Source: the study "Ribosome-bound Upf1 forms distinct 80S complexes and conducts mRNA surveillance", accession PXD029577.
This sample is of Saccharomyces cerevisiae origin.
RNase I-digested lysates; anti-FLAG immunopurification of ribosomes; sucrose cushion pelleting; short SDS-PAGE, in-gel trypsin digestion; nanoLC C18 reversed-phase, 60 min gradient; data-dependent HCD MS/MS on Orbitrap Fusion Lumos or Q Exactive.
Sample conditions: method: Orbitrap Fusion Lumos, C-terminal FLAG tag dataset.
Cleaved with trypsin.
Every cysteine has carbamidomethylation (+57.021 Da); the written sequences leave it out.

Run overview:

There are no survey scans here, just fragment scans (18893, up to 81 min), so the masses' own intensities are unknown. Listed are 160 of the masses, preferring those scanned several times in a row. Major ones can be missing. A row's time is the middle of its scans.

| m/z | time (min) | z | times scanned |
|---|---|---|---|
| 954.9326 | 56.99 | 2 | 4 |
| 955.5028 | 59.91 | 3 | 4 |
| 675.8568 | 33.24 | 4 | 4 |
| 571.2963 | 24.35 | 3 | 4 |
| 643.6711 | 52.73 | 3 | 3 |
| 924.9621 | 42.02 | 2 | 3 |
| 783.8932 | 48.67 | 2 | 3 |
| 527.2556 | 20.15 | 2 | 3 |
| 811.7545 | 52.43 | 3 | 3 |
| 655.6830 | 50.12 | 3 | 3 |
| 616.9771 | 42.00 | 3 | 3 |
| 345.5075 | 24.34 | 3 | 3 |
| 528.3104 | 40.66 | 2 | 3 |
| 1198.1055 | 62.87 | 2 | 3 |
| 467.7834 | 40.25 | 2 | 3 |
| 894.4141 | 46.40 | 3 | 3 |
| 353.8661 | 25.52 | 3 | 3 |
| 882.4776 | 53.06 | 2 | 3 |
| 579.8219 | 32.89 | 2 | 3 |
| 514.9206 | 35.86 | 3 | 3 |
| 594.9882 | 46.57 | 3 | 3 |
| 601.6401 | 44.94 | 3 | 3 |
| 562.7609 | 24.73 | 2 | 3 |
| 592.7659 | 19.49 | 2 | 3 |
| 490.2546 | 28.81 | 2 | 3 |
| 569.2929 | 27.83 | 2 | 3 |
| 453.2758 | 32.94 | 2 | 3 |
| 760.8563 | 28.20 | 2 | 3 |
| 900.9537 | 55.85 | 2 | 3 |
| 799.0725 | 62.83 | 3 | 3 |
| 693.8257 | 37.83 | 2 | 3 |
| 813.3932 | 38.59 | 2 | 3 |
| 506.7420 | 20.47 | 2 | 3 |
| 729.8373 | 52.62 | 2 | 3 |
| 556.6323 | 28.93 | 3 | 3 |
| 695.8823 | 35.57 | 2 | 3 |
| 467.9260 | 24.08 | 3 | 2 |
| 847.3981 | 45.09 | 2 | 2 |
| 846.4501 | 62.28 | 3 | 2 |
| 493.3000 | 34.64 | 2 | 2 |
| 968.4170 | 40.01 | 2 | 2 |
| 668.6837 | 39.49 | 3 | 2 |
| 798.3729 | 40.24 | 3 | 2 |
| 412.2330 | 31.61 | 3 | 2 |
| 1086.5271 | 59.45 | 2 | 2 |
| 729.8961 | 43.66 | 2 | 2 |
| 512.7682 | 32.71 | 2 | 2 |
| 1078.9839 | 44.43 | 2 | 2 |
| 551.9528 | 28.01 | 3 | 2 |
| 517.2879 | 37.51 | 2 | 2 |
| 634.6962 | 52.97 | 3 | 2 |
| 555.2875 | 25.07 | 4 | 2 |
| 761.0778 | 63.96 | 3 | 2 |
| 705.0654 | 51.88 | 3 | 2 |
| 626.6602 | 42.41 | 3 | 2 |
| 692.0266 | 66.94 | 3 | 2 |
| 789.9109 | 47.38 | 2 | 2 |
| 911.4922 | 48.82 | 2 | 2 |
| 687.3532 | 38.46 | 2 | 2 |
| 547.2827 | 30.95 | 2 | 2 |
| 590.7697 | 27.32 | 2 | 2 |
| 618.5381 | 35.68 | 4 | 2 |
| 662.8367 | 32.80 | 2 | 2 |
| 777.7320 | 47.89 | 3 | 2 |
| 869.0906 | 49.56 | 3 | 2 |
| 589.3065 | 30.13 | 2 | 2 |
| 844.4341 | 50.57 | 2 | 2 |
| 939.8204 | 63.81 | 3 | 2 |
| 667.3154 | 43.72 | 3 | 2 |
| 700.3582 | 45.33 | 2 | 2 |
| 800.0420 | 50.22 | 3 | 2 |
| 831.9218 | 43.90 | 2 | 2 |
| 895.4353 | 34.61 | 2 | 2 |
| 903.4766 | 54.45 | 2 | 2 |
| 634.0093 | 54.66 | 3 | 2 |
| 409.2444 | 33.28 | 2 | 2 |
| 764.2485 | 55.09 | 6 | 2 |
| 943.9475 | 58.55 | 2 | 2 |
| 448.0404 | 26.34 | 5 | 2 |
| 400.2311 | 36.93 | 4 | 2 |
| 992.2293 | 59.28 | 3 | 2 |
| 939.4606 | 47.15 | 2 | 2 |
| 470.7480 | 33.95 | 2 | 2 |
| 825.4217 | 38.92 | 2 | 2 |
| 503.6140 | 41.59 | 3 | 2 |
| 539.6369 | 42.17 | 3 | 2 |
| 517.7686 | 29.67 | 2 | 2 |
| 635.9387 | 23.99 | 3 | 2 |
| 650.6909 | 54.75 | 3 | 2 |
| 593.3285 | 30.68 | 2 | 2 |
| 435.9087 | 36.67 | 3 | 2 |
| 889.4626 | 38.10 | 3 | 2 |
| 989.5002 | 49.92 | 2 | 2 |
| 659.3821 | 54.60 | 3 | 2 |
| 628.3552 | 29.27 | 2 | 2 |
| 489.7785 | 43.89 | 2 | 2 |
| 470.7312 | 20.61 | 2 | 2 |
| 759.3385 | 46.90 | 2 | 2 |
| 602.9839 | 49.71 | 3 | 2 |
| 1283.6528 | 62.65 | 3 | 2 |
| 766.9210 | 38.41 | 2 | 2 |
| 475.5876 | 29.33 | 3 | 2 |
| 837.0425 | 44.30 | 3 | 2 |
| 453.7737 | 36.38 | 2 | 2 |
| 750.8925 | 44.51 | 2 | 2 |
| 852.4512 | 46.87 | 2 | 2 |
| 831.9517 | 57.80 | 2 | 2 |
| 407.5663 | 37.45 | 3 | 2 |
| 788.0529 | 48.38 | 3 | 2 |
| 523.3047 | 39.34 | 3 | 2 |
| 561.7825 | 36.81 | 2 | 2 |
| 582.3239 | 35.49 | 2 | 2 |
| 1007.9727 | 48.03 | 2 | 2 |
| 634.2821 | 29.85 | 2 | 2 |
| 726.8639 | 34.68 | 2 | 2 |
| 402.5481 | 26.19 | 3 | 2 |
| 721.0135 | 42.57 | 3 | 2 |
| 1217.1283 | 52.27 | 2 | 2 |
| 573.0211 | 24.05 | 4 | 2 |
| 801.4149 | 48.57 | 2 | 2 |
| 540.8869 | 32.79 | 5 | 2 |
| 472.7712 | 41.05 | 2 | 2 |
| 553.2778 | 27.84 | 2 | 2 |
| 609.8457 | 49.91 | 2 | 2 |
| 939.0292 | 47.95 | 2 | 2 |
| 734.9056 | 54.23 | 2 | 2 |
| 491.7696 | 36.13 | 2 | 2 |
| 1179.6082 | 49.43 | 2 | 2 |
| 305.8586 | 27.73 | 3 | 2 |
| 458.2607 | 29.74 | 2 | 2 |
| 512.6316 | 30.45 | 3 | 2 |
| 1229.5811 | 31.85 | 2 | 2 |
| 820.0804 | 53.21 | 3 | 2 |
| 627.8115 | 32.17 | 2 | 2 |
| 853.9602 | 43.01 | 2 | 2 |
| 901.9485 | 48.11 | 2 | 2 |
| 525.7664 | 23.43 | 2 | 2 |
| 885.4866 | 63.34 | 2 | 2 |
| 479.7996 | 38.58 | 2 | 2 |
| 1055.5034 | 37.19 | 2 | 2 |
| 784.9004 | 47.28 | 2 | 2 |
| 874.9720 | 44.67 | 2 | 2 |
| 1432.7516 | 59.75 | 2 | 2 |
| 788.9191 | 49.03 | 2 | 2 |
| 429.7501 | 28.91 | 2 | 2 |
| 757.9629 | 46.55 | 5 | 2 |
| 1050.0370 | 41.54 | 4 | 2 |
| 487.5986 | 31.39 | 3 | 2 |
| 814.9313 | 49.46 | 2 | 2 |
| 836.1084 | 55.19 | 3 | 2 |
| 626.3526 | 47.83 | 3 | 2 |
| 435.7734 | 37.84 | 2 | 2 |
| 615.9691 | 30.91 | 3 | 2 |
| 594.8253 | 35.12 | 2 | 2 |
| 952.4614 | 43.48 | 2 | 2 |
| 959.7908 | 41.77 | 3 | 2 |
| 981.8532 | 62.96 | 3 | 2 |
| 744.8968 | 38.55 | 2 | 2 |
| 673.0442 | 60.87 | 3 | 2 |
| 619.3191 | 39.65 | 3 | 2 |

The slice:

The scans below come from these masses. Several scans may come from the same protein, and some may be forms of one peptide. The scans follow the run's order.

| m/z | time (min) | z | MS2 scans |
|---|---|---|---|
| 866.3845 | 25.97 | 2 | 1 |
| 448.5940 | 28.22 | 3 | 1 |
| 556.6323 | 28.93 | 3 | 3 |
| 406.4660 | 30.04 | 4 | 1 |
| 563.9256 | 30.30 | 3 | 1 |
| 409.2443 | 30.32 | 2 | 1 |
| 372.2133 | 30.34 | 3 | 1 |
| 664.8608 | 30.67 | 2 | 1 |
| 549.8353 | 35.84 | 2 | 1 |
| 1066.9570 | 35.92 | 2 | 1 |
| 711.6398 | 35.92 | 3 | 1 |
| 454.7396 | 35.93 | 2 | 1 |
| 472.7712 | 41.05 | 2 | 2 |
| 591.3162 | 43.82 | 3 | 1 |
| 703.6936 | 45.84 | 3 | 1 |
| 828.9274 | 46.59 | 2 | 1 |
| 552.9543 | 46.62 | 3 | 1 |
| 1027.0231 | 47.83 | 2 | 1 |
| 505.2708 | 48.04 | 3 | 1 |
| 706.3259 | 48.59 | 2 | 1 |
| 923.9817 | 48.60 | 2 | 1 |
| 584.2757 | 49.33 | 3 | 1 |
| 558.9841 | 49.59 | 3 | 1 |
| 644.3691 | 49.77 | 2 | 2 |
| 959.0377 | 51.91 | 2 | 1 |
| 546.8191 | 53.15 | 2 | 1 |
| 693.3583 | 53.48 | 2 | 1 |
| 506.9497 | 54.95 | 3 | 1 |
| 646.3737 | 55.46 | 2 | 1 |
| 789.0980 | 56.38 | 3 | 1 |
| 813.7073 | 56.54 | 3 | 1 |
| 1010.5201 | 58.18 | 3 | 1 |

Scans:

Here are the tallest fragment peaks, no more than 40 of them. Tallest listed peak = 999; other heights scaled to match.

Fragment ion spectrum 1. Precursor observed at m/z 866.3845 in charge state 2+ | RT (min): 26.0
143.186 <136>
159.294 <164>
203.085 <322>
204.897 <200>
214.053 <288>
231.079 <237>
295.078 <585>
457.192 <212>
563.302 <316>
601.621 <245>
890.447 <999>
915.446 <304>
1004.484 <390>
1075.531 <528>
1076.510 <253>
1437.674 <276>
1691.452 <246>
Peaks accounted for: y5+ at 563.302; y8+ at 890.447; y9+ at 1004.484; y10+ at 1075.531; y13+ at 1437.674; b2+ at 295.078; b2-CH4SO+ at 231.079; PTEE internal at 457.192
First choice: M[Oxidation]M[Oxidation]SFQANPTEESISK 90%

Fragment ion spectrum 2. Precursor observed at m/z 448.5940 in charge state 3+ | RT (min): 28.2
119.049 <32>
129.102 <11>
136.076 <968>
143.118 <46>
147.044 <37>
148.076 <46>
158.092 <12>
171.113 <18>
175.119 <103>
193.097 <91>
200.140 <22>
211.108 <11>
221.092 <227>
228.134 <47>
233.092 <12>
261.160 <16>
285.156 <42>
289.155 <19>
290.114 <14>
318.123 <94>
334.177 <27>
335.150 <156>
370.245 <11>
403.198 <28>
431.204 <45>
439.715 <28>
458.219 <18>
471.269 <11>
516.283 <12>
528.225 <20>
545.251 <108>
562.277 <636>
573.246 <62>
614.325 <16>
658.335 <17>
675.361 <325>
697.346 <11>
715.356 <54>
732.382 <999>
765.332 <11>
Peaks accounted for: y1+ at 175.119; b2+ at 228.134; y1-NH3+ at 158.092; b2-NH3+ at 211.108; a2+ at 200.140
First choice: VQLNRTKELSR 60%

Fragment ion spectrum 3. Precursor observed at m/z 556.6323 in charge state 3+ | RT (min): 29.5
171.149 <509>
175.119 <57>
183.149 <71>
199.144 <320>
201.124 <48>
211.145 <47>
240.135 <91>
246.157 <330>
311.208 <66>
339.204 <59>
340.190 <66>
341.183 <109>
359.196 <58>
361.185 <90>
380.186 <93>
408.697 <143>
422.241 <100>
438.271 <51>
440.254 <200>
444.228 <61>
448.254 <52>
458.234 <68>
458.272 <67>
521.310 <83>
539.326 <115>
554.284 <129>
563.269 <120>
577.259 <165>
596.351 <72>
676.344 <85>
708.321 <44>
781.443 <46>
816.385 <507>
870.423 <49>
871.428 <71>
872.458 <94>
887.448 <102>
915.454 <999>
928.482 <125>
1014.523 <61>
Peaks accounted for: y5+ at 563.269; y8+ at 887.448; y8++ at 444.228; b7+ at 781.443; y8-NH3+ at 870.423; b2-NH3+ at 211.145
First choice: VKPIEVDPNLSEAEK 60%

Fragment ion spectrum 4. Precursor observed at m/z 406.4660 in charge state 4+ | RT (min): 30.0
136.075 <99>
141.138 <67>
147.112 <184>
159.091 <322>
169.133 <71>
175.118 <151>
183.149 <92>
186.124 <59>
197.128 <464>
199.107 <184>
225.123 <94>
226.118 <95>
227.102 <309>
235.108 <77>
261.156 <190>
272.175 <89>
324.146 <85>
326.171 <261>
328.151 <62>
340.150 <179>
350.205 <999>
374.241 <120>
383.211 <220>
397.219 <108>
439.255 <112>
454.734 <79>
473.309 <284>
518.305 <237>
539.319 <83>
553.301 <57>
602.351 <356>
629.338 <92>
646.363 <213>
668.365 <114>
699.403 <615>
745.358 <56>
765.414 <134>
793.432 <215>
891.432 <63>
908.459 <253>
Peaks accounted for: y1+ at 147.112; y4+ at 539.319; y5+ at 668.365; y6+ at 765.414; y6++ at 383.211; b6+ at 745.358; y4-H2O++ at 261.156; b3-NH3+ at 326.171; PET internal at 328.151; Y immonium at 136.075; W immonium at 159.091
First choice: KVDESWLPETYKK 90%

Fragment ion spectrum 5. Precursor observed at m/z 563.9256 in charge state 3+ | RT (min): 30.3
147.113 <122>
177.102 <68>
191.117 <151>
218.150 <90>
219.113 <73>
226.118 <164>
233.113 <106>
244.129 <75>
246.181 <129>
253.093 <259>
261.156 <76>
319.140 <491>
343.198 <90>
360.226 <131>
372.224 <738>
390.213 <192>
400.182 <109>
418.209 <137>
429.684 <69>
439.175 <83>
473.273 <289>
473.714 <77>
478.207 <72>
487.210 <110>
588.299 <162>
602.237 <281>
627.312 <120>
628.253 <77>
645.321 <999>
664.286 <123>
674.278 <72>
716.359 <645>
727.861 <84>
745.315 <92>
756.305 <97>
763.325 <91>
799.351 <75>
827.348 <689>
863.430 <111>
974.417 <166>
Peaks accounted for: y1+ at 147.113; y2+ at 218.150; y4+ at 372.224; y5+ at 473.273; y6+ at 588.299; y7+ at 645.321; y8+ at 716.359; y9+ at 863.430; b3+ at 487.210; b4+ at 602.237; b6+ at 756.305; b7+ at 827.348; b8+ at 974.417; y7-H2O+ at 627.312; b15-H2O++ at 763.325; a7+ at 799.351; AF-CO internal at 191.117; AF internal at 219.113; PGA internal at 226.118; HD internal at 253.093; WHD internal at 439.175
First choice: YWHDPGAFAGDTPGAK 99%

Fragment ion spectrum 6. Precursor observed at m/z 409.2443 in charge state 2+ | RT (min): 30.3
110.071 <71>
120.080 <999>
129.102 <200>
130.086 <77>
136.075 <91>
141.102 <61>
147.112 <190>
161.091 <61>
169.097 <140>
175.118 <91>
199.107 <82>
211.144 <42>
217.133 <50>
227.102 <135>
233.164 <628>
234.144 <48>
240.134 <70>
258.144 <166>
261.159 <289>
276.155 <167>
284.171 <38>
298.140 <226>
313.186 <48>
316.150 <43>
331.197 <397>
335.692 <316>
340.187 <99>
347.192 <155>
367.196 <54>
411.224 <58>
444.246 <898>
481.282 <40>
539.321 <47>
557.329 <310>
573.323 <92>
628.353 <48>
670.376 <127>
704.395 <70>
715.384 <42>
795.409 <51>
Peaks accounted for: y1+ at 147.112; y2+ at 276.155; y3+ at 347.192; y4+ at 444.246; y5+ at 557.329; y6+ at 704.395; b2+ at 261.159; y1-H2O+ at 129.102; y1-NH3+ at 130.086; y2-H2O+ at 258.144; y5-H2O+ at 539.321; a2+ at 233.164; PA-CO internal at 141.102; PA internal at 169.097; IP internal at 211.144; PAE internal at 298.140; IPAE internal at 411.224; F immonium at 120.080
First choice: LFIPAEK 99%

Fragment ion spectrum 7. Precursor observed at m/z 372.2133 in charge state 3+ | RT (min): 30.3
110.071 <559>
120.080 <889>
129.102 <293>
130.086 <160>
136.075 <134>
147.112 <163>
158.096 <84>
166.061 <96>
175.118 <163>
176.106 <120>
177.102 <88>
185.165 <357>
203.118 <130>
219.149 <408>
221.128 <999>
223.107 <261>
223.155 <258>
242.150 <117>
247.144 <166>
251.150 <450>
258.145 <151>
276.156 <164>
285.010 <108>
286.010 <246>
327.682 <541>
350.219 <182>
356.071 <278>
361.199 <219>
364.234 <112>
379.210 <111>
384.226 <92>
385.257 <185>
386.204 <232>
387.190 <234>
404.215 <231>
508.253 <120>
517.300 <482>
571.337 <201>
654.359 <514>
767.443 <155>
Peaks accounted for: y1+ at 147.112; y2+ at 276.156; y3+ at 404.215; y4+ at 517.300; y5+ at 654.359; y5++ at 327.682; y6+ at 767.443; y6++ at 384.226; y1-H2O+ at 129.102; y1-NH3+ at 130.086; y2-H2O+ at 258.145; y3-H2O+ at 386.204; y3-NH3+ at 387.190; a2+ at 221.128; FV-CO internal at 219.149; IH-CO internal at 223.155; IQ internal at 242.150; FV internal at 247.144; IH internal at 251.150; VIH internal at 350.219; IHI internal at 364.234; HIQ internal at 379.210; HIQE internal at 508.253; H immonium at 110.071; F immonium at 120.080
First choice: TFVIHIQEK 99%

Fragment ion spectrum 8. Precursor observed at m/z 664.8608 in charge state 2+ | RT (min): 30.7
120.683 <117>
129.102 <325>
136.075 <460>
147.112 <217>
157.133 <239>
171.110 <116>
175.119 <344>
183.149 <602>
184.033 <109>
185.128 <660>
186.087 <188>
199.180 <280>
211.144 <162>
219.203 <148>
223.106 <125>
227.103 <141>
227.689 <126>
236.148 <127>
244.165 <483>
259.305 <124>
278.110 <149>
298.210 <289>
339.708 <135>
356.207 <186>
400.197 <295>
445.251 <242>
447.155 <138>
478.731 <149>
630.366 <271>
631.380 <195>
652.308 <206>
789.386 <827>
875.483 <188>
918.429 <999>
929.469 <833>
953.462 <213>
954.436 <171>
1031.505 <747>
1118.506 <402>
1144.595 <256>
Peaks accounted for: y1+ at 175.119; y4+ at 445.251; y7+ at 789.386; y8+ at 918.429; y9+ at 1031.505; y10+ at 1144.595; b2+ at 185.128; b3+ at 298.210; a2+ at 157.133
First choice: IALLESQEAQAR 99%

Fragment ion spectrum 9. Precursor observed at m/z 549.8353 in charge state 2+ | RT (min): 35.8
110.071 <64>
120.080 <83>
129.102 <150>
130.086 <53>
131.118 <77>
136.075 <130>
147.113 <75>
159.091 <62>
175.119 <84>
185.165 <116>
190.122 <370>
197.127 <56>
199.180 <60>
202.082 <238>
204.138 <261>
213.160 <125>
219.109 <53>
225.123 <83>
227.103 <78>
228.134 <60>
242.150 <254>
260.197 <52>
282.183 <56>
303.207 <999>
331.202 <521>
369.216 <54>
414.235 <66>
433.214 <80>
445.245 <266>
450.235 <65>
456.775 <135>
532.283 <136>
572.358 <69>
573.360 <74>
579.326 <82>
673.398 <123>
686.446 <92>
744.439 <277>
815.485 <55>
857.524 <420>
Peaks accounted for: y1+ at 175.119; y5+ at 572.358; y6+ at 673.398; y7+ at 744.439; y8+ at 857.524; b2+ at 242.150; b2-NH3+ at 225.123; QIAT internal at 414.235
First choice: LQIATAVLNR 99%

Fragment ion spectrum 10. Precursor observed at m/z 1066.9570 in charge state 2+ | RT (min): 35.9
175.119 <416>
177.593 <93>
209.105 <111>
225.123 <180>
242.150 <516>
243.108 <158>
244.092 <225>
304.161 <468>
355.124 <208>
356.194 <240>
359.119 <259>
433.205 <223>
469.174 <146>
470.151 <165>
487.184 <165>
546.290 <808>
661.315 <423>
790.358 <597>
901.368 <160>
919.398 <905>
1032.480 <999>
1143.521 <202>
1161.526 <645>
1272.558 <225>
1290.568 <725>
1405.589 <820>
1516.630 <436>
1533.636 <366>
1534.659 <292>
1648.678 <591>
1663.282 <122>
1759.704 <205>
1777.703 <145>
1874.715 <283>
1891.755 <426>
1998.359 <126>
Peaks accounted for: y1+ at 175.119; y2+ at 304.161; y3+ at 433.205; y4+ at 546.290; y5+ at 661.315; y6+ at 790.358; y7+ at 919.398; y8+ at 1032.480; y9+ at 1161.526; y10+ at 1290.568; y11+ at 1405.589; y12+ at 1533.636; y13+ at 1648.678; y14+ at 1777.703; y15+ at 1891.755; b2+ at 242.150; b3+ at 356.194; y9-H2O+ at 1143.521; y10-H2O+ at 1272.558; y12-NH3+ at 1516.630; y14-H2O+ at 1759.704; b2-NH3+ at 225.123; QN internal at 243.108; NE internal at 244.092; NED internal at 359.119
First choice: IQNEDQDEELEEDLEER 99%

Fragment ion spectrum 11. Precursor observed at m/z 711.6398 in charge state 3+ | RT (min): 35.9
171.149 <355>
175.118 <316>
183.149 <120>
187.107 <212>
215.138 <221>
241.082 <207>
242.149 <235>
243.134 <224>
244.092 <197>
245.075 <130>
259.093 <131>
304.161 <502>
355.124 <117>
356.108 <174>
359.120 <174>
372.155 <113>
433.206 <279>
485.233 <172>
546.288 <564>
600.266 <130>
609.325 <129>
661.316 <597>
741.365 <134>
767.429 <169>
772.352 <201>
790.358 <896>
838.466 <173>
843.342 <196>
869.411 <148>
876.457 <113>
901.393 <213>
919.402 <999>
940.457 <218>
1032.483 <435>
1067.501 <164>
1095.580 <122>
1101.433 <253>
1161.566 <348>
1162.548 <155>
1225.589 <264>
The same neutral mass as scan 10, at another charge and at about the same time. Recurring here: that scan's y1+, y2+, y3+, y4+, y5+, y6+, y7+ and y8+.
Peaks accounted for: y1+ at 175.118; y2+ at 304.161; y3+ at 433.206; y4+ at 546.288; y5+ at 661.316; y6+ at 790.358; y7+ at 919.402; y8+ at 1032.483; b2+ at 242.149; b4+ at 485.233; b5+ at 600.266; b7+ at 843.342; b9+ at 1101.433; y6-H2O+ at 772.352; y7-H2O+ at 901.393; EL-CO internal at 215.138; EE-H2O internal at 241.082; EL internal at 243.134; NE internal at 244.092; ED internal at 245.075; EE internal at 259.093; NED internal at 359.120
First choice: IQNEDQDEELEEDLEER 99%

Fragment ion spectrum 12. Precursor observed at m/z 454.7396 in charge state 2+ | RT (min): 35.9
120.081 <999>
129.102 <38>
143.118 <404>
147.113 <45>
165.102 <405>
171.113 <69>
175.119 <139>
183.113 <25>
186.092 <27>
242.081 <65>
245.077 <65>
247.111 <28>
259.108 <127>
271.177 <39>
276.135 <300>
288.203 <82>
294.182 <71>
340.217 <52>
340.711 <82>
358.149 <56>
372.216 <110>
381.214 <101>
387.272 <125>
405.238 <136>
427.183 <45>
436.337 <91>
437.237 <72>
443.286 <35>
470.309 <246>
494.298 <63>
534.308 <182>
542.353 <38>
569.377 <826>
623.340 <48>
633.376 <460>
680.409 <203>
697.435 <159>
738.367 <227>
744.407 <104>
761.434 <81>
Peaks accounted for: y1+ at 147.113; y2+ at 294.182; y3+ at 381.214; y4+ at 494.298; y5+ at 623.340; y6+ at 738.367; b2+ at 171.113; y1-H2O+ at 129.102; a2+ at 143.118; F immonium at 120.081
First choice: GLDELSFK 99%

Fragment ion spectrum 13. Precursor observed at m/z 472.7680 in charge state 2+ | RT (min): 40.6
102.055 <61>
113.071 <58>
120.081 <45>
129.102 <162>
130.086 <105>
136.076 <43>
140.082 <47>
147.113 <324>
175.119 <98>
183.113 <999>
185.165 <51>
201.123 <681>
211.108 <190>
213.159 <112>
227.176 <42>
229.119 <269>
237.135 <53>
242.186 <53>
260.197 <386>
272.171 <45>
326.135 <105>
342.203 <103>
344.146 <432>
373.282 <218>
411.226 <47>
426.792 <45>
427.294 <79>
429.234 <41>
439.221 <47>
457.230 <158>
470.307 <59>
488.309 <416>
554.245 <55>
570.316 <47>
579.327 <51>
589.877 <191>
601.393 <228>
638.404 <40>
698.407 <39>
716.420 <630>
Peaks accounted for: y1+ at 147.113; y2+ at 260.197; y3+ at 373.282; y4+ at 488.309; y5+ at 601.393; y6+ at 716.420; b2+ at 229.119; b3+ at 344.146; b4+ at 457.230; y1-H2O+ at 129.102; y1-NH3+ at 130.086; y2-H2O+ at 242.186; y6-H2O+ at 698.407; b2-H2O+ at 211.108; b3-H2O+ at 326.135; b4-H2O+ at 439.221; b5-H2O+ at 554.245; a1+ at 102.055; a2+ at 201.123; a4+ at 429.234; LL internal at 227.176; LDL internal at 342.203
First choice: EVDLDLLK 99%

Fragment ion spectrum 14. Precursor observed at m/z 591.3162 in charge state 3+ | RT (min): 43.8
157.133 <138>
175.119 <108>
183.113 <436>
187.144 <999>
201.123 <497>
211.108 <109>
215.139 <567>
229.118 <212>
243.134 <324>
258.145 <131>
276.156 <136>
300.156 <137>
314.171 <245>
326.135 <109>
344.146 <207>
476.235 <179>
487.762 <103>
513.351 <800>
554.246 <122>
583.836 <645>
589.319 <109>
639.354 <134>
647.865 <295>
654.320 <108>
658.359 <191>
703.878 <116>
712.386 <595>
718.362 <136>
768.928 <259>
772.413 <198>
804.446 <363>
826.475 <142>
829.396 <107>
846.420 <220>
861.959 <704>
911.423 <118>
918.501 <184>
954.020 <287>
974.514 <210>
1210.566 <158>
Relative to scan 13, this peptide measures about 827.41 Da heavier. Recurring here: that scan's b2+ and b3+. Moved by the same mass: that scan's y1+ to 974.514 (y8+ here).
Peaks accounted for: y2+ at 276.156; y4+ at 476.235; y5+ at 589.319; y6+ at 718.362; y7+ at 846.420; y8+ at 974.514; y8++ at 487.762; y11++ at 658.359; y13++ at 772.413; b2+ at 229.118; b3+ at 344.146; y2-H2O+ at 258.145; y7-NH3+ at 829.396; b2-H2O+ at 211.108; b3-H2O+ at 326.135; b5-H2O+ at 554.246; a2+ at 201.123; EIA internal at 314.171
First choice: EVDLDLLKQEIAEEK 99%

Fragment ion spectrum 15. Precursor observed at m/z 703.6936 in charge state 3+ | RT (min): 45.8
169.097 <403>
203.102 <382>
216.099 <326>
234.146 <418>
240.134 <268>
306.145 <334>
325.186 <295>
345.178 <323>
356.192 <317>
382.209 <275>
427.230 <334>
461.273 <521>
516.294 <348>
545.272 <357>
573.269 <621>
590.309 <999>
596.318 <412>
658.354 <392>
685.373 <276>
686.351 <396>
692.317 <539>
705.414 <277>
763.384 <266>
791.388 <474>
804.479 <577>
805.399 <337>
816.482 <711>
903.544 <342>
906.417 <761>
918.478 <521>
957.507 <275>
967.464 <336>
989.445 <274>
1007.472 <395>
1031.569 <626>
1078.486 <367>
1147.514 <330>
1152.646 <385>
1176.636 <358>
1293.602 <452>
Peaks accounted for: y2+ at 234.146; y4+ at 461.273; y5+ at 590.309; y7+ at 816.482; y9+ at 1031.569; y9++ at 516.294; b5+ at 692.317; b6+ at 791.388; b7+ at 906.417; b8+ at 1007.472; b9+ at 1078.486; b11+ at 1293.602; y3-NH3+ at 345.178; b8-H2O+ at 989.445; b10-H2O+ at 1147.514; SQ internal at 216.099
First choice: FRDCIVDTASQLLEVQSK 99%

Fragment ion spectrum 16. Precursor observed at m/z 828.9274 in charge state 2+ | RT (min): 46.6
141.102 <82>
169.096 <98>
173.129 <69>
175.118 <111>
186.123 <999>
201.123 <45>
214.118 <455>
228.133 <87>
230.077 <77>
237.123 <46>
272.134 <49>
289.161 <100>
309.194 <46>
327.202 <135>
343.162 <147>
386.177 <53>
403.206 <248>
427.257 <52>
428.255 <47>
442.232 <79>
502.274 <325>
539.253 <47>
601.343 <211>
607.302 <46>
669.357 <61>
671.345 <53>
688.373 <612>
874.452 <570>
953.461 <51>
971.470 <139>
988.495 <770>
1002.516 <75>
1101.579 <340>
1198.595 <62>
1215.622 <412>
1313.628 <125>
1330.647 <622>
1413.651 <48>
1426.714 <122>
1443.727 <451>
Peaks accounted for: y1+ at 175.118; y2+ at 289.161; y3+ at 403.206; y4+ at 502.274; y5+ at 601.343; y6+ at 688.373; y7+ at 874.452; y8+ at 988.495; y9+ at 1101.579; y10+ at 1215.622; y11+ at 1330.647; y12+ at 1443.727; b2+ at 214.118; b3+ at 327.202; b4+ at 442.232; b6+ at 669.357; y2-NH3+ at 272.134; y3-NH3+ at 386.177; y6-NH3+ at 671.345; y8-NH3+ at 971.470; y10-NH3+ at 1198.595; y11-NH3+ at 1313.628; y12-NH3+ at 1426.714; b3-H2O+ at 309.194; a2+ at 186.123; NL internal at 228.133; DN internal at 230.077; LDN internal at 343.162
First choice: NVLDNLNWSVVNNR 99%

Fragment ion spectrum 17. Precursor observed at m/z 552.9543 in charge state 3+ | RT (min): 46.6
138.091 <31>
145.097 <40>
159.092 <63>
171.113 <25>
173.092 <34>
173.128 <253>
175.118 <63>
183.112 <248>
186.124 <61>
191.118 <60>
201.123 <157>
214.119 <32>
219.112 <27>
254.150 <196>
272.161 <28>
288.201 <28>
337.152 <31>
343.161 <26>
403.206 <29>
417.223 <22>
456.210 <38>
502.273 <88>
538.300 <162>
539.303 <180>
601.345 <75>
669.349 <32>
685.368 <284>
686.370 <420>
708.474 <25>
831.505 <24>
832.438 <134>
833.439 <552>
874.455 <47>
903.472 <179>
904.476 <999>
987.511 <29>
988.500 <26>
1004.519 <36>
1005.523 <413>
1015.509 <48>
The same neutral mass as scan 16, in a different charge state and at about the same time. Shared peaks include scan 16's b2+, b6+, y1+, y3+, y4+, y5+, y7+ and y8+.
Peaks accounted for: y1+ at 175.118; y3+ at 403.206; y4+ at 502.273; y5+ at 601.345; y7+ at 874.455; y8+ at 988.500; b2+ at 214.119; b6+ at 669.349; a2+ at 186.124; W immonium at 159.092
First choice: NVLDNLNWSVVNNR 90%
Probable second peptide in the scan: VTAFFSYLR [z=2] - b2+ at 201.123; b3+ at 272.161; y2+ at 288.201; y4+ at 538.300; y5+ at 685.368; y6+ at 832.438; y7+ at 903.472; y8+ at 1004.519

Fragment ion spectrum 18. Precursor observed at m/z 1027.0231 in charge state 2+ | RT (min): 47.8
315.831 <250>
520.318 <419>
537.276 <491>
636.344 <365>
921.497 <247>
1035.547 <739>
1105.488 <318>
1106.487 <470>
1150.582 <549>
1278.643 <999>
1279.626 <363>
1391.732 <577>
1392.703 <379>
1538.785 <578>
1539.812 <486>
Peaks accounted for: y4+ at 537.276; y5+ at 636.344; y8+ at 921.497; y9+ at 1035.547; y10+ at 1150.582; y11+ at 1278.643; y12+ at 1391.732; y13+ at 1538.785
First choice: GLDTQFLQDNTALVQAYR 90%

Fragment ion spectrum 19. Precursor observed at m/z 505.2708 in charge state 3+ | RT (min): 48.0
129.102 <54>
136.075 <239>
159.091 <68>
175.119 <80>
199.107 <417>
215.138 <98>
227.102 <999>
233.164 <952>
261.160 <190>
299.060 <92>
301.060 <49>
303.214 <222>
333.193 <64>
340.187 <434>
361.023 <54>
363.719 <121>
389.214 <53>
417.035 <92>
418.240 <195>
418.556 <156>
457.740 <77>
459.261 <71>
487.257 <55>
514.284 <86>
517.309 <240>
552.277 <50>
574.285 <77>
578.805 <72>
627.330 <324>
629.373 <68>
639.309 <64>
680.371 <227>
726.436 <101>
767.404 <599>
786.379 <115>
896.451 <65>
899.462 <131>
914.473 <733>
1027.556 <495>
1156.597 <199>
Peaks accounted for: y2+ at 303.214; y3+ at 418.240; y4+ at 517.309; y5+ at 680.371; y6+ at 767.404; y7+ at 914.473; y7++ at 457.740; y8+ at 1027.556; y8++ at 514.284; y9+ at 1156.597; y9++ at 578.805; y10++ at 627.330; y10+++ at 418.556; b2+ at 261.160; b4+ at 487.257; y1-H2O+ at 129.102; a2+ at 233.164; a4+ at 459.261; PE-CO internal at 199.107; PE internal at 227.102; LPE internal at 340.187; PEIFS internal at 574.285; Y immonium at 136.075
First choice: FLPEIFSYVDRK 99%

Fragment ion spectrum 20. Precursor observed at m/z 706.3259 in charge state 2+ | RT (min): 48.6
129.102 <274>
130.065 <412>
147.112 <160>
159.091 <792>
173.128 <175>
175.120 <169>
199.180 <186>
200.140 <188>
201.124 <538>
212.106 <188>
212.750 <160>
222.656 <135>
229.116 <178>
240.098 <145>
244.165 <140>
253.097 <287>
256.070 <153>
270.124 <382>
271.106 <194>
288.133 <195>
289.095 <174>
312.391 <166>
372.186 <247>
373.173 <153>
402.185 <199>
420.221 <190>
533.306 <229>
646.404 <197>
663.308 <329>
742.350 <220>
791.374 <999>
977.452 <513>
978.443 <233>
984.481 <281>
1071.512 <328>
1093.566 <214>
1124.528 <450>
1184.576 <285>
Peaks accounted for: y1+ at 147.112; y5+ at 663.308; y7+ at 791.374; y8+ at 977.452; y9+ at 1124.528; b2+ at 288.133; y1-H2O+ at 129.102; y3-H2O+ at 372.186; y3-NH3+ at 373.173; b2-H2O+ at 270.124; GAC internal at 289.095; W immonium at 159.091
First choice: WTFWGACLQDK 99%

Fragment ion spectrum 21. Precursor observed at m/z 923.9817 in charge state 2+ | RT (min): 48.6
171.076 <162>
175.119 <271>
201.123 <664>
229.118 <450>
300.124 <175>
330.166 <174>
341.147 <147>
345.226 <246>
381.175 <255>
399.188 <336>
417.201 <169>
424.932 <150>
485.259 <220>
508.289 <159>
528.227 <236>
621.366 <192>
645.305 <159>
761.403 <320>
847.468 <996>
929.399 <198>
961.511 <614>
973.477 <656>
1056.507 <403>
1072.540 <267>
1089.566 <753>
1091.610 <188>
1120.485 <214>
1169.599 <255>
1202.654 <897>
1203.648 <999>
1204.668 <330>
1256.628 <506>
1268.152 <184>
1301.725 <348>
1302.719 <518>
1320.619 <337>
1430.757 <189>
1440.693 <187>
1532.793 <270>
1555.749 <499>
Peaks accounted for: y1+ at 175.119; y3+ at 345.226; y4+ at 508.289; y5+ at 621.366; y7+ at 847.468; y8+ at 961.511; y9+ at 1089.566; y10+ at 1202.654; y11+ at 1301.725; y12+ at 1430.757; b2+ at 229.118; b4+ at 417.201; b6+ at 645.305; y9-NH3+ at 1072.540; b4-H2O+ at 399.188; b5-H2O+ at 528.227; a2+ at 201.123; TEV internal at 330.166; NPE internal at 341.147; y10+ iso1 at 1203.648; y11+ iso1 at 1302.719
First choice: DISTEVLQNPELYGLR 99%

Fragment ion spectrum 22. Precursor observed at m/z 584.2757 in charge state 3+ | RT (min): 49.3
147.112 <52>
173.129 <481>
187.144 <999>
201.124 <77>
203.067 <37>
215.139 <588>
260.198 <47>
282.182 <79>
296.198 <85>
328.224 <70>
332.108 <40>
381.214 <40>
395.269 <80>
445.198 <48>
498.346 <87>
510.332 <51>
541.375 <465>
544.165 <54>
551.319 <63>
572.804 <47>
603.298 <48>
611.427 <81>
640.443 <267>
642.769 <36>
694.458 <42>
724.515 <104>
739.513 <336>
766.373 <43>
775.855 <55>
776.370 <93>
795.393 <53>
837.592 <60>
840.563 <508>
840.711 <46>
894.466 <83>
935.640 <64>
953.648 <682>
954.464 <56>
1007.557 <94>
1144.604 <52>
Peaks accounted for: y1+ at 147.112; y3+ at 381.214; y5+ at 551.319; y7+ at 795.393; y8+ at 894.466; y9+ at 1007.557; y10+ at 1144.604; y10++ at 572.804; y13++ at 775.855; b2+ at 201.124; a2+ at 173.129
First choice: SIDMCHLVEDGLSFK 99%
Probable second peptide in the scan: TILTVVPALIK [z=2] - b2+ at 215.139; y2+ at 260.198; b3+ at 328.224; y5+ at 541.375; y6+ at 640.443; y7+ at 739.513; y8+ at 840.563; y9+ at 953.648

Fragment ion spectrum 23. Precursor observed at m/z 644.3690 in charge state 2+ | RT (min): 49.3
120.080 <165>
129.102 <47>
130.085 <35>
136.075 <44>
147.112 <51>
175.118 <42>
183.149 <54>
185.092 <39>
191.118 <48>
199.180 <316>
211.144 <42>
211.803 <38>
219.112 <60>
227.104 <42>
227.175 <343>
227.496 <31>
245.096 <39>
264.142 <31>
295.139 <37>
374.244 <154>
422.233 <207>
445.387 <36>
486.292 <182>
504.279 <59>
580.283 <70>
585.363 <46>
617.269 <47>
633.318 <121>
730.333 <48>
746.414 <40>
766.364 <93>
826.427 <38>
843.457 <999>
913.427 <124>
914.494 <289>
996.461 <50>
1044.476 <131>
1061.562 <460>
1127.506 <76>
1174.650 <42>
Peaks accounted for: y1+ at 175.118; y4+ at 504.279; y5+ at 633.318; y6+ at 746.414; y7+ at 843.457; y7++ at 422.233; y8+ at 914.494; y9+ at 1061.562; y10+ at 1174.650; b2+ at 227.175; b3+ at 374.244; y7-NH3+ at 826.427; a2+ at 199.180; PI-CO internal at 183.149; FA-CO internal at 191.118; PI internal at 211.144; FA internal at 219.112; F immonium at 120.080
First choice: LLFAPIEESLR 99%

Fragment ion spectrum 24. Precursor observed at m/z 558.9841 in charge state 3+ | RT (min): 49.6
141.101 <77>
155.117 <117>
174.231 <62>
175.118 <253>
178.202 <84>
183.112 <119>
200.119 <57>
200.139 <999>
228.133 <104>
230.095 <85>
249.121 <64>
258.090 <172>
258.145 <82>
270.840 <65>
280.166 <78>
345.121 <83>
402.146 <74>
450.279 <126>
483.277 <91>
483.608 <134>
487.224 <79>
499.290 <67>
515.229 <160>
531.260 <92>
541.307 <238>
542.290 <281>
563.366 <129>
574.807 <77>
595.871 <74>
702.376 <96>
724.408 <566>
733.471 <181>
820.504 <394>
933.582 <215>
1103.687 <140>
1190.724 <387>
Peaks accounted for: y1+ at 175.118; y3+ at 450.279; y4+ at 563.366; y6+ at 733.471; y7+ at 820.504; y8+ at 933.582; y10+ at 1103.687; y11+ at 1190.724; y11++ at 595.871; y13++ at 724.408; y13+++ at 483.277; b2+ at 228.133; a2+ at 200.139; PC-CO internal at 230.095; PC internal at 258.090; SGL internal at 258.145; PCS internal at 345.121; PCSG internal at 402.146; PCSGL internal at 515.229; y13+++ iso1 at 483.608
First choice: NIPCSGLLSGLIFKR 99%

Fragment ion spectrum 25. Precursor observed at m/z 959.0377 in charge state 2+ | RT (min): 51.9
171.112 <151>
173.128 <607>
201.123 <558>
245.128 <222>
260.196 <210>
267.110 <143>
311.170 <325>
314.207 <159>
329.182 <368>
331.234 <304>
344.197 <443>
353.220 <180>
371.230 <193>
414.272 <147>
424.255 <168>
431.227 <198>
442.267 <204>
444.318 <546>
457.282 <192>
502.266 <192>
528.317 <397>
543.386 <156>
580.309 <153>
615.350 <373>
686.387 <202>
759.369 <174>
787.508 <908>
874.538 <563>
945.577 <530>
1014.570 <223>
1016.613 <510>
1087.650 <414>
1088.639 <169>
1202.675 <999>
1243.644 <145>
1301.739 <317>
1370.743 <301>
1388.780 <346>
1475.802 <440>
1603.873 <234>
Peaks accounted for: y2+ at 260.196; y3+ at 331.234; y4+ at 444.318; y5+ at 543.386; y7+ at 787.508; y8+ at 874.538; y9+ at 945.577; y10+ at 1016.613; y11+ at 1087.650; y12+ at 1202.675; y13+ at 1301.739; y14+ at 1388.780; y15+ at 1475.802; y17+ at 1603.873; b2+ at 201.123; b3+ at 314.207; b4+ at 371.230; b5+ at 442.267; b4-H2O+ at 353.220; b5-H2O+ at 424.255; a2+ at 173.128; a5+ at 414.272; IG internal at 171.112; PF internal at 245.128; IGAS internal at 329.182; PFV internal at 344.197; SPFV internal at 431.227; PFVI internal at 457.282; PFVIA internal at 528.317
First choice: SLIGASSVDAAASPFVIAIK 99%

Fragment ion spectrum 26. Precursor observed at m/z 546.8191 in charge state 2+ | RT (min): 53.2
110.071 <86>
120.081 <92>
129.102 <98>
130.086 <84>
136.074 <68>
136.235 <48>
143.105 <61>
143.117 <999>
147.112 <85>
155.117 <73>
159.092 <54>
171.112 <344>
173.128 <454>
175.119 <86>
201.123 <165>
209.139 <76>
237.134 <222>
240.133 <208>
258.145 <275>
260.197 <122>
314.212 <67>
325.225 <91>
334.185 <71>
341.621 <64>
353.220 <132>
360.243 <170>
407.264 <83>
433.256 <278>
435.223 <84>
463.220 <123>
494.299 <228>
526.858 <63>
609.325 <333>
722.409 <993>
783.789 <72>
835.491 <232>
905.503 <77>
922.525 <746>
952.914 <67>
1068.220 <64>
Peaks accounted for: y1+ at 147.112; y2+ at 260.197; y3+ at 407.264; y4+ at 494.299; y5+ at 609.325; y6+ at 722.409; y7+ at 835.491; y8+ at 922.525; b2+ at 171.112; b3+ at 258.145; y1-H2O+ at 129.102; y1-NH3+ at 130.086; y8-NH3+ at 905.503; b3-H2O+ at 240.133; b4-H2O+ at 353.220; a2+ at 143.117; LS-CO internal at 173.128; LS internal at 201.123; LDSF internal at 463.220; F immonium at 120.081
First choice: GLSILDSFIK 99%

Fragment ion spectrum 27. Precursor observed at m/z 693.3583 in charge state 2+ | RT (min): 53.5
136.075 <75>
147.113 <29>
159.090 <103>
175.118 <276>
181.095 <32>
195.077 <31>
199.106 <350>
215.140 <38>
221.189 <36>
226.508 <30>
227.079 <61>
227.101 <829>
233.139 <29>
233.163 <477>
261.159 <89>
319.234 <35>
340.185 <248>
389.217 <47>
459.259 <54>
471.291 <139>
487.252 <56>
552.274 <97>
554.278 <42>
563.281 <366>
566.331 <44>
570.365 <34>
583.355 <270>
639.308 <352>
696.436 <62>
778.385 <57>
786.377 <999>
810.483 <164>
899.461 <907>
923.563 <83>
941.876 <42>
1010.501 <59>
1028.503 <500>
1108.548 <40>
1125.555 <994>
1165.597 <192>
Against scan 19, this peptide measures about 128.09 Da lighter. Recurring here: that scan's b2+ and b4+. Shifted by that mass: scan 19's y4+ to 389.217 (y3+ here), y5+ to 552.274 (y4+ here), y6+ to 639.308 (y5+ here), y7+ to 786.377 (y6+ here), y8+ to 899.461 (y7+ here).
Peaks accounted for: y1+ at 175.118; y3+ at 389.217; y4+ at 552.274; y5+ at 639.308; y6+ at 786.377; y7+ at 899.461; y8+ at 1028.503; y9+ at 1125.555; y9++ at 563.281; b2+ at 261.159; b4+ at 487.252; y9-H2O++ at 554.278; a2+ at 233.163; a4+ at 459.259; PE-CO internal at 199.106; PE internal at 227.101; LPE internal at 340.185; Y immonium at 136.075
First choice: FLPEIFSYVDR 99%

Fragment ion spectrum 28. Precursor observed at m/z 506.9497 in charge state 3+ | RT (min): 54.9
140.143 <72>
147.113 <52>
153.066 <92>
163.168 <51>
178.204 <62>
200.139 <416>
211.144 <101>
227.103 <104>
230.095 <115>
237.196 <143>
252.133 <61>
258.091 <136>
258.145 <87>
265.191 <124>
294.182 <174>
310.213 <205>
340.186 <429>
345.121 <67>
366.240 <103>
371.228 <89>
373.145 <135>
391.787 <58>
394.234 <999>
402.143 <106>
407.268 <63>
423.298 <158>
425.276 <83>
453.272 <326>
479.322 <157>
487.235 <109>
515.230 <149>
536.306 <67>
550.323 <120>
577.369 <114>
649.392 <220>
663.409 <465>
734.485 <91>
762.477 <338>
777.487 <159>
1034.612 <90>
Relative to scan 24, this peptide measures about 156.10 Da lighter. Moved by the same mass: that scan's y3+ to 294.182 (y2+ here), y4+ to 407.268 (y3+ here), y6+ to 577.369 (y5+ here), y8+ to 777.487 (y7+ here), y11+ to 1034.612 (y10+ here).
Peaks accounted for: y1+ at 147.113; y2+ at 294.182; y3+ at 407.268; y5+ at 577.369; y7+ at 777.487; y10+ at 1034.612; a2+ at 200.139
First choice: NIPCSGLLSGLIFK 90%

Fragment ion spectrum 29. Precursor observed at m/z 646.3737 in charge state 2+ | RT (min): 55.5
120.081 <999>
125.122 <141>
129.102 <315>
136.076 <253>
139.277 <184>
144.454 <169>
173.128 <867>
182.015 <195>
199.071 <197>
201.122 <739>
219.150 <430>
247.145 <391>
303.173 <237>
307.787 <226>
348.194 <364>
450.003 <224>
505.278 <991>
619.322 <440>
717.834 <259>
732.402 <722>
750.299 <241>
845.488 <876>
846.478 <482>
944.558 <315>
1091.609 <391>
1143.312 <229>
Peaks accounted for: y5+ at 505.278; y6+ at 619.322; y7+ at 732.402; y8+ at 845.488; y9+ at 944.558; y10+ at 1091.609; b2+ at 201.122; b3+ at 348.194; y1-H2O+ at 129.102; a2+ at 173.128; FV-CO internal at 219.150; FV internal at 247.145; F immonium at 120.081
First choice: SIFVIINPFGGK 99%

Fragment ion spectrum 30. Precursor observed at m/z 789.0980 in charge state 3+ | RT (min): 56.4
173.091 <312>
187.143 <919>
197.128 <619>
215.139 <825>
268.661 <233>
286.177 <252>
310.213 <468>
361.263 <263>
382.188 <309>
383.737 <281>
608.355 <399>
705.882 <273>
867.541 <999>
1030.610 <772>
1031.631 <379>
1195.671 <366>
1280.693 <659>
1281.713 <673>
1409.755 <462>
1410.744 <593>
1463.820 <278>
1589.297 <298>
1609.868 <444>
Peaks accounted for: y3++ at 187.143; y7+ at 867.541; y8+ at 1030.610; y10+ at 1280.693; y11+ at 1409.755; y13+ at 1609.868; b2+ at 215.139; b2-H2O+ at 197.128; b3-H2O+ at 310.213; AT internal at 173.091; TLA internal at 286.177; PFH internal at 382.188; PFHIL internal at 608.355
First choice: LTLATAGQSLESYYPFHILLK 90%

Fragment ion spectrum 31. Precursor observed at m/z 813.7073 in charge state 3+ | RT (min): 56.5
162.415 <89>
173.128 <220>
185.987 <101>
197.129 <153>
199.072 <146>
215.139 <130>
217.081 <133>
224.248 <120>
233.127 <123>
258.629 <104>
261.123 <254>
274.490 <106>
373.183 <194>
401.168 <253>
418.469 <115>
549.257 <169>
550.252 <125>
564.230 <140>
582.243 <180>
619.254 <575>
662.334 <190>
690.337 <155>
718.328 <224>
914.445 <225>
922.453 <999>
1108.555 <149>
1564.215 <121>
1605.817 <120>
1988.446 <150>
Peaks accounted for: y5+ at 549.257; y6+ at 662.334; y8+ at 922.453; y10+ at 1108.555; a2+ at 173.128
First choice: SIEEWEEDAIESVPYLASDEK 60%

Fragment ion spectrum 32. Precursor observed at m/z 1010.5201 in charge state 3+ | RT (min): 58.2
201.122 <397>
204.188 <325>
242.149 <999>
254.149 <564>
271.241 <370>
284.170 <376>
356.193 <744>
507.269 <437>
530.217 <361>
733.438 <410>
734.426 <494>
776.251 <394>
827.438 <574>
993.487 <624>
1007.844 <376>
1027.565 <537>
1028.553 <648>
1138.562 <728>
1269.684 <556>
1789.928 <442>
Peaks accounted for: y2+ at 284.170; y8+ at 827.438; y10+ at 1027.565; b2+ at 242.149; b3+ at 356.193; y11-NH3+ at 1138.562
First choice: LQNLLEESNSLDYELLQSLGAQSSLHK 60%

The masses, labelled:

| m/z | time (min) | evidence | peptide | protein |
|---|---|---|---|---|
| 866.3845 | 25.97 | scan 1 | M[Oxidation]M[Oxidation]SFQANPTEESISK | RPB5 |
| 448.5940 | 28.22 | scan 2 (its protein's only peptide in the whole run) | VQLNRTKELSR (uncertain) | SMF2, if the peptide is right (rests on one peptide) |
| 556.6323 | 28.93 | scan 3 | VKPIEVDPNLSEAEK (uncertain) | GAP1, if the peptide is right |
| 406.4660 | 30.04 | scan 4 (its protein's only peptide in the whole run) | KVDESWLPETYKK | IRC22 (rests on one peptide) |
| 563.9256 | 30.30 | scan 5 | YWHDPGAFAGDTPGAK | GAP1 |
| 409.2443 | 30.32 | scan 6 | LFIPAEK | GAP1 |
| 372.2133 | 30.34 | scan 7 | TFVIHIQEK | RPB5 |
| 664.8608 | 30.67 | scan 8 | IALLESQEAQAR | UFO1 |
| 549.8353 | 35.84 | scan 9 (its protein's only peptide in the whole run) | LQIATAVLNR | LMO1 (rests on one peptide) |
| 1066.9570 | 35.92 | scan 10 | IQNEDQDEELEEDLEER | NAP1 |
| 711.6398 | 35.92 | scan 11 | IQNEDQDEELEEDLEER | NAP1 |
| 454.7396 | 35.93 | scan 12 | GLDELSFK | GAP1 |
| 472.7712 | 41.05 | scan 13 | EVDLDLLK | GAP1 |
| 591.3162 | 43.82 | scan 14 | EVDLDLLKQEIAEEK | GAP1 |
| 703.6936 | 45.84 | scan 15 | FRDCIVDTASQLLEVQSK | YGL039W |
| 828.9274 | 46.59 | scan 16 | NVLDNLNWSVVNNR | RSM26 |
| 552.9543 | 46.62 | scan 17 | NVLDNLNWSVVNNR | RSM26 |
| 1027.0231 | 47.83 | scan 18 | GLDTQFLQDNTALVQAYR | PRP39 |
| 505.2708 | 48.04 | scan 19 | FLPEIFSYVDRK | GAP1 |
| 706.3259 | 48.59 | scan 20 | WTFWGACLQDK | SUR7 |
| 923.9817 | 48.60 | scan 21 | DISTEVLQNPELYGLR | CHD1 |
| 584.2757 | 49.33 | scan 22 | SIDMCHLVEDGLSFK | NPR1 |
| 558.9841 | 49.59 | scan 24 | NIPCSGLLSGLIFKR | FAA4 |
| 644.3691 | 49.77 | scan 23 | LLFAPIEESLR | RFT1 |
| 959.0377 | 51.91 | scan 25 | SLIGASSVDAAASPFVIAIK | GAP1 |
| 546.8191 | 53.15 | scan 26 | GLSILDSFIK | AEP2 |
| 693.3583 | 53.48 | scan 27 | FLPEIFSYVDR | GAP1 |
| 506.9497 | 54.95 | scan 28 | NIPCSGLLSGLIFK | FAA4 |
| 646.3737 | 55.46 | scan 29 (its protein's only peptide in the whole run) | SIFVIINPFGGK | LCB5 (rests on one peptide) |
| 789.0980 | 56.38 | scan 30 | LTLATAGQSLESYYPFHILLK | RSM26 |
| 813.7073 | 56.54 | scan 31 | SIEEWEEDAIESVPYLASDEK (uncertain) | RIM2, if the peptide is right |
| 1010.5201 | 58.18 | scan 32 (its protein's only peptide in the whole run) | LQNLLEESNSLDYELLQSLGAQSSLHK (uncertain) | MCM16, if the peptide is right (rests on one peptide) |

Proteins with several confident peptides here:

- Scans 1 and 7: 2 peptides of DNA-directed RNA polymerases I, II, and III subunit RPABC1 (RPB5, P20434). These scans cover residues 57-71 and 95-103 of its 215 residues.
- Scans 5, 6, 12, 13, 14, 19, 25 and 27: 8 peptides of General amino-acid permease GAP1 (GAP1, P19145). These scans cover residues 266-281, 348-367, 409-420, 484-491, 556-562 and 571-585 of its 602 residues. Scan 3 may belong here too.
- Scans 16, 17 and 30: 2 peptides of Small ribosomal subunit protein mS42 (RSM26, P47141). These scans cover residues 49-69 and 246-259 of its 266 residues.
- Scans 24 and 28: 2 peptides of Long-chain-fatty-acid--CoA ligase 4 (FAA4, P47912). These scans cover residues 400-414 of its 694 residues.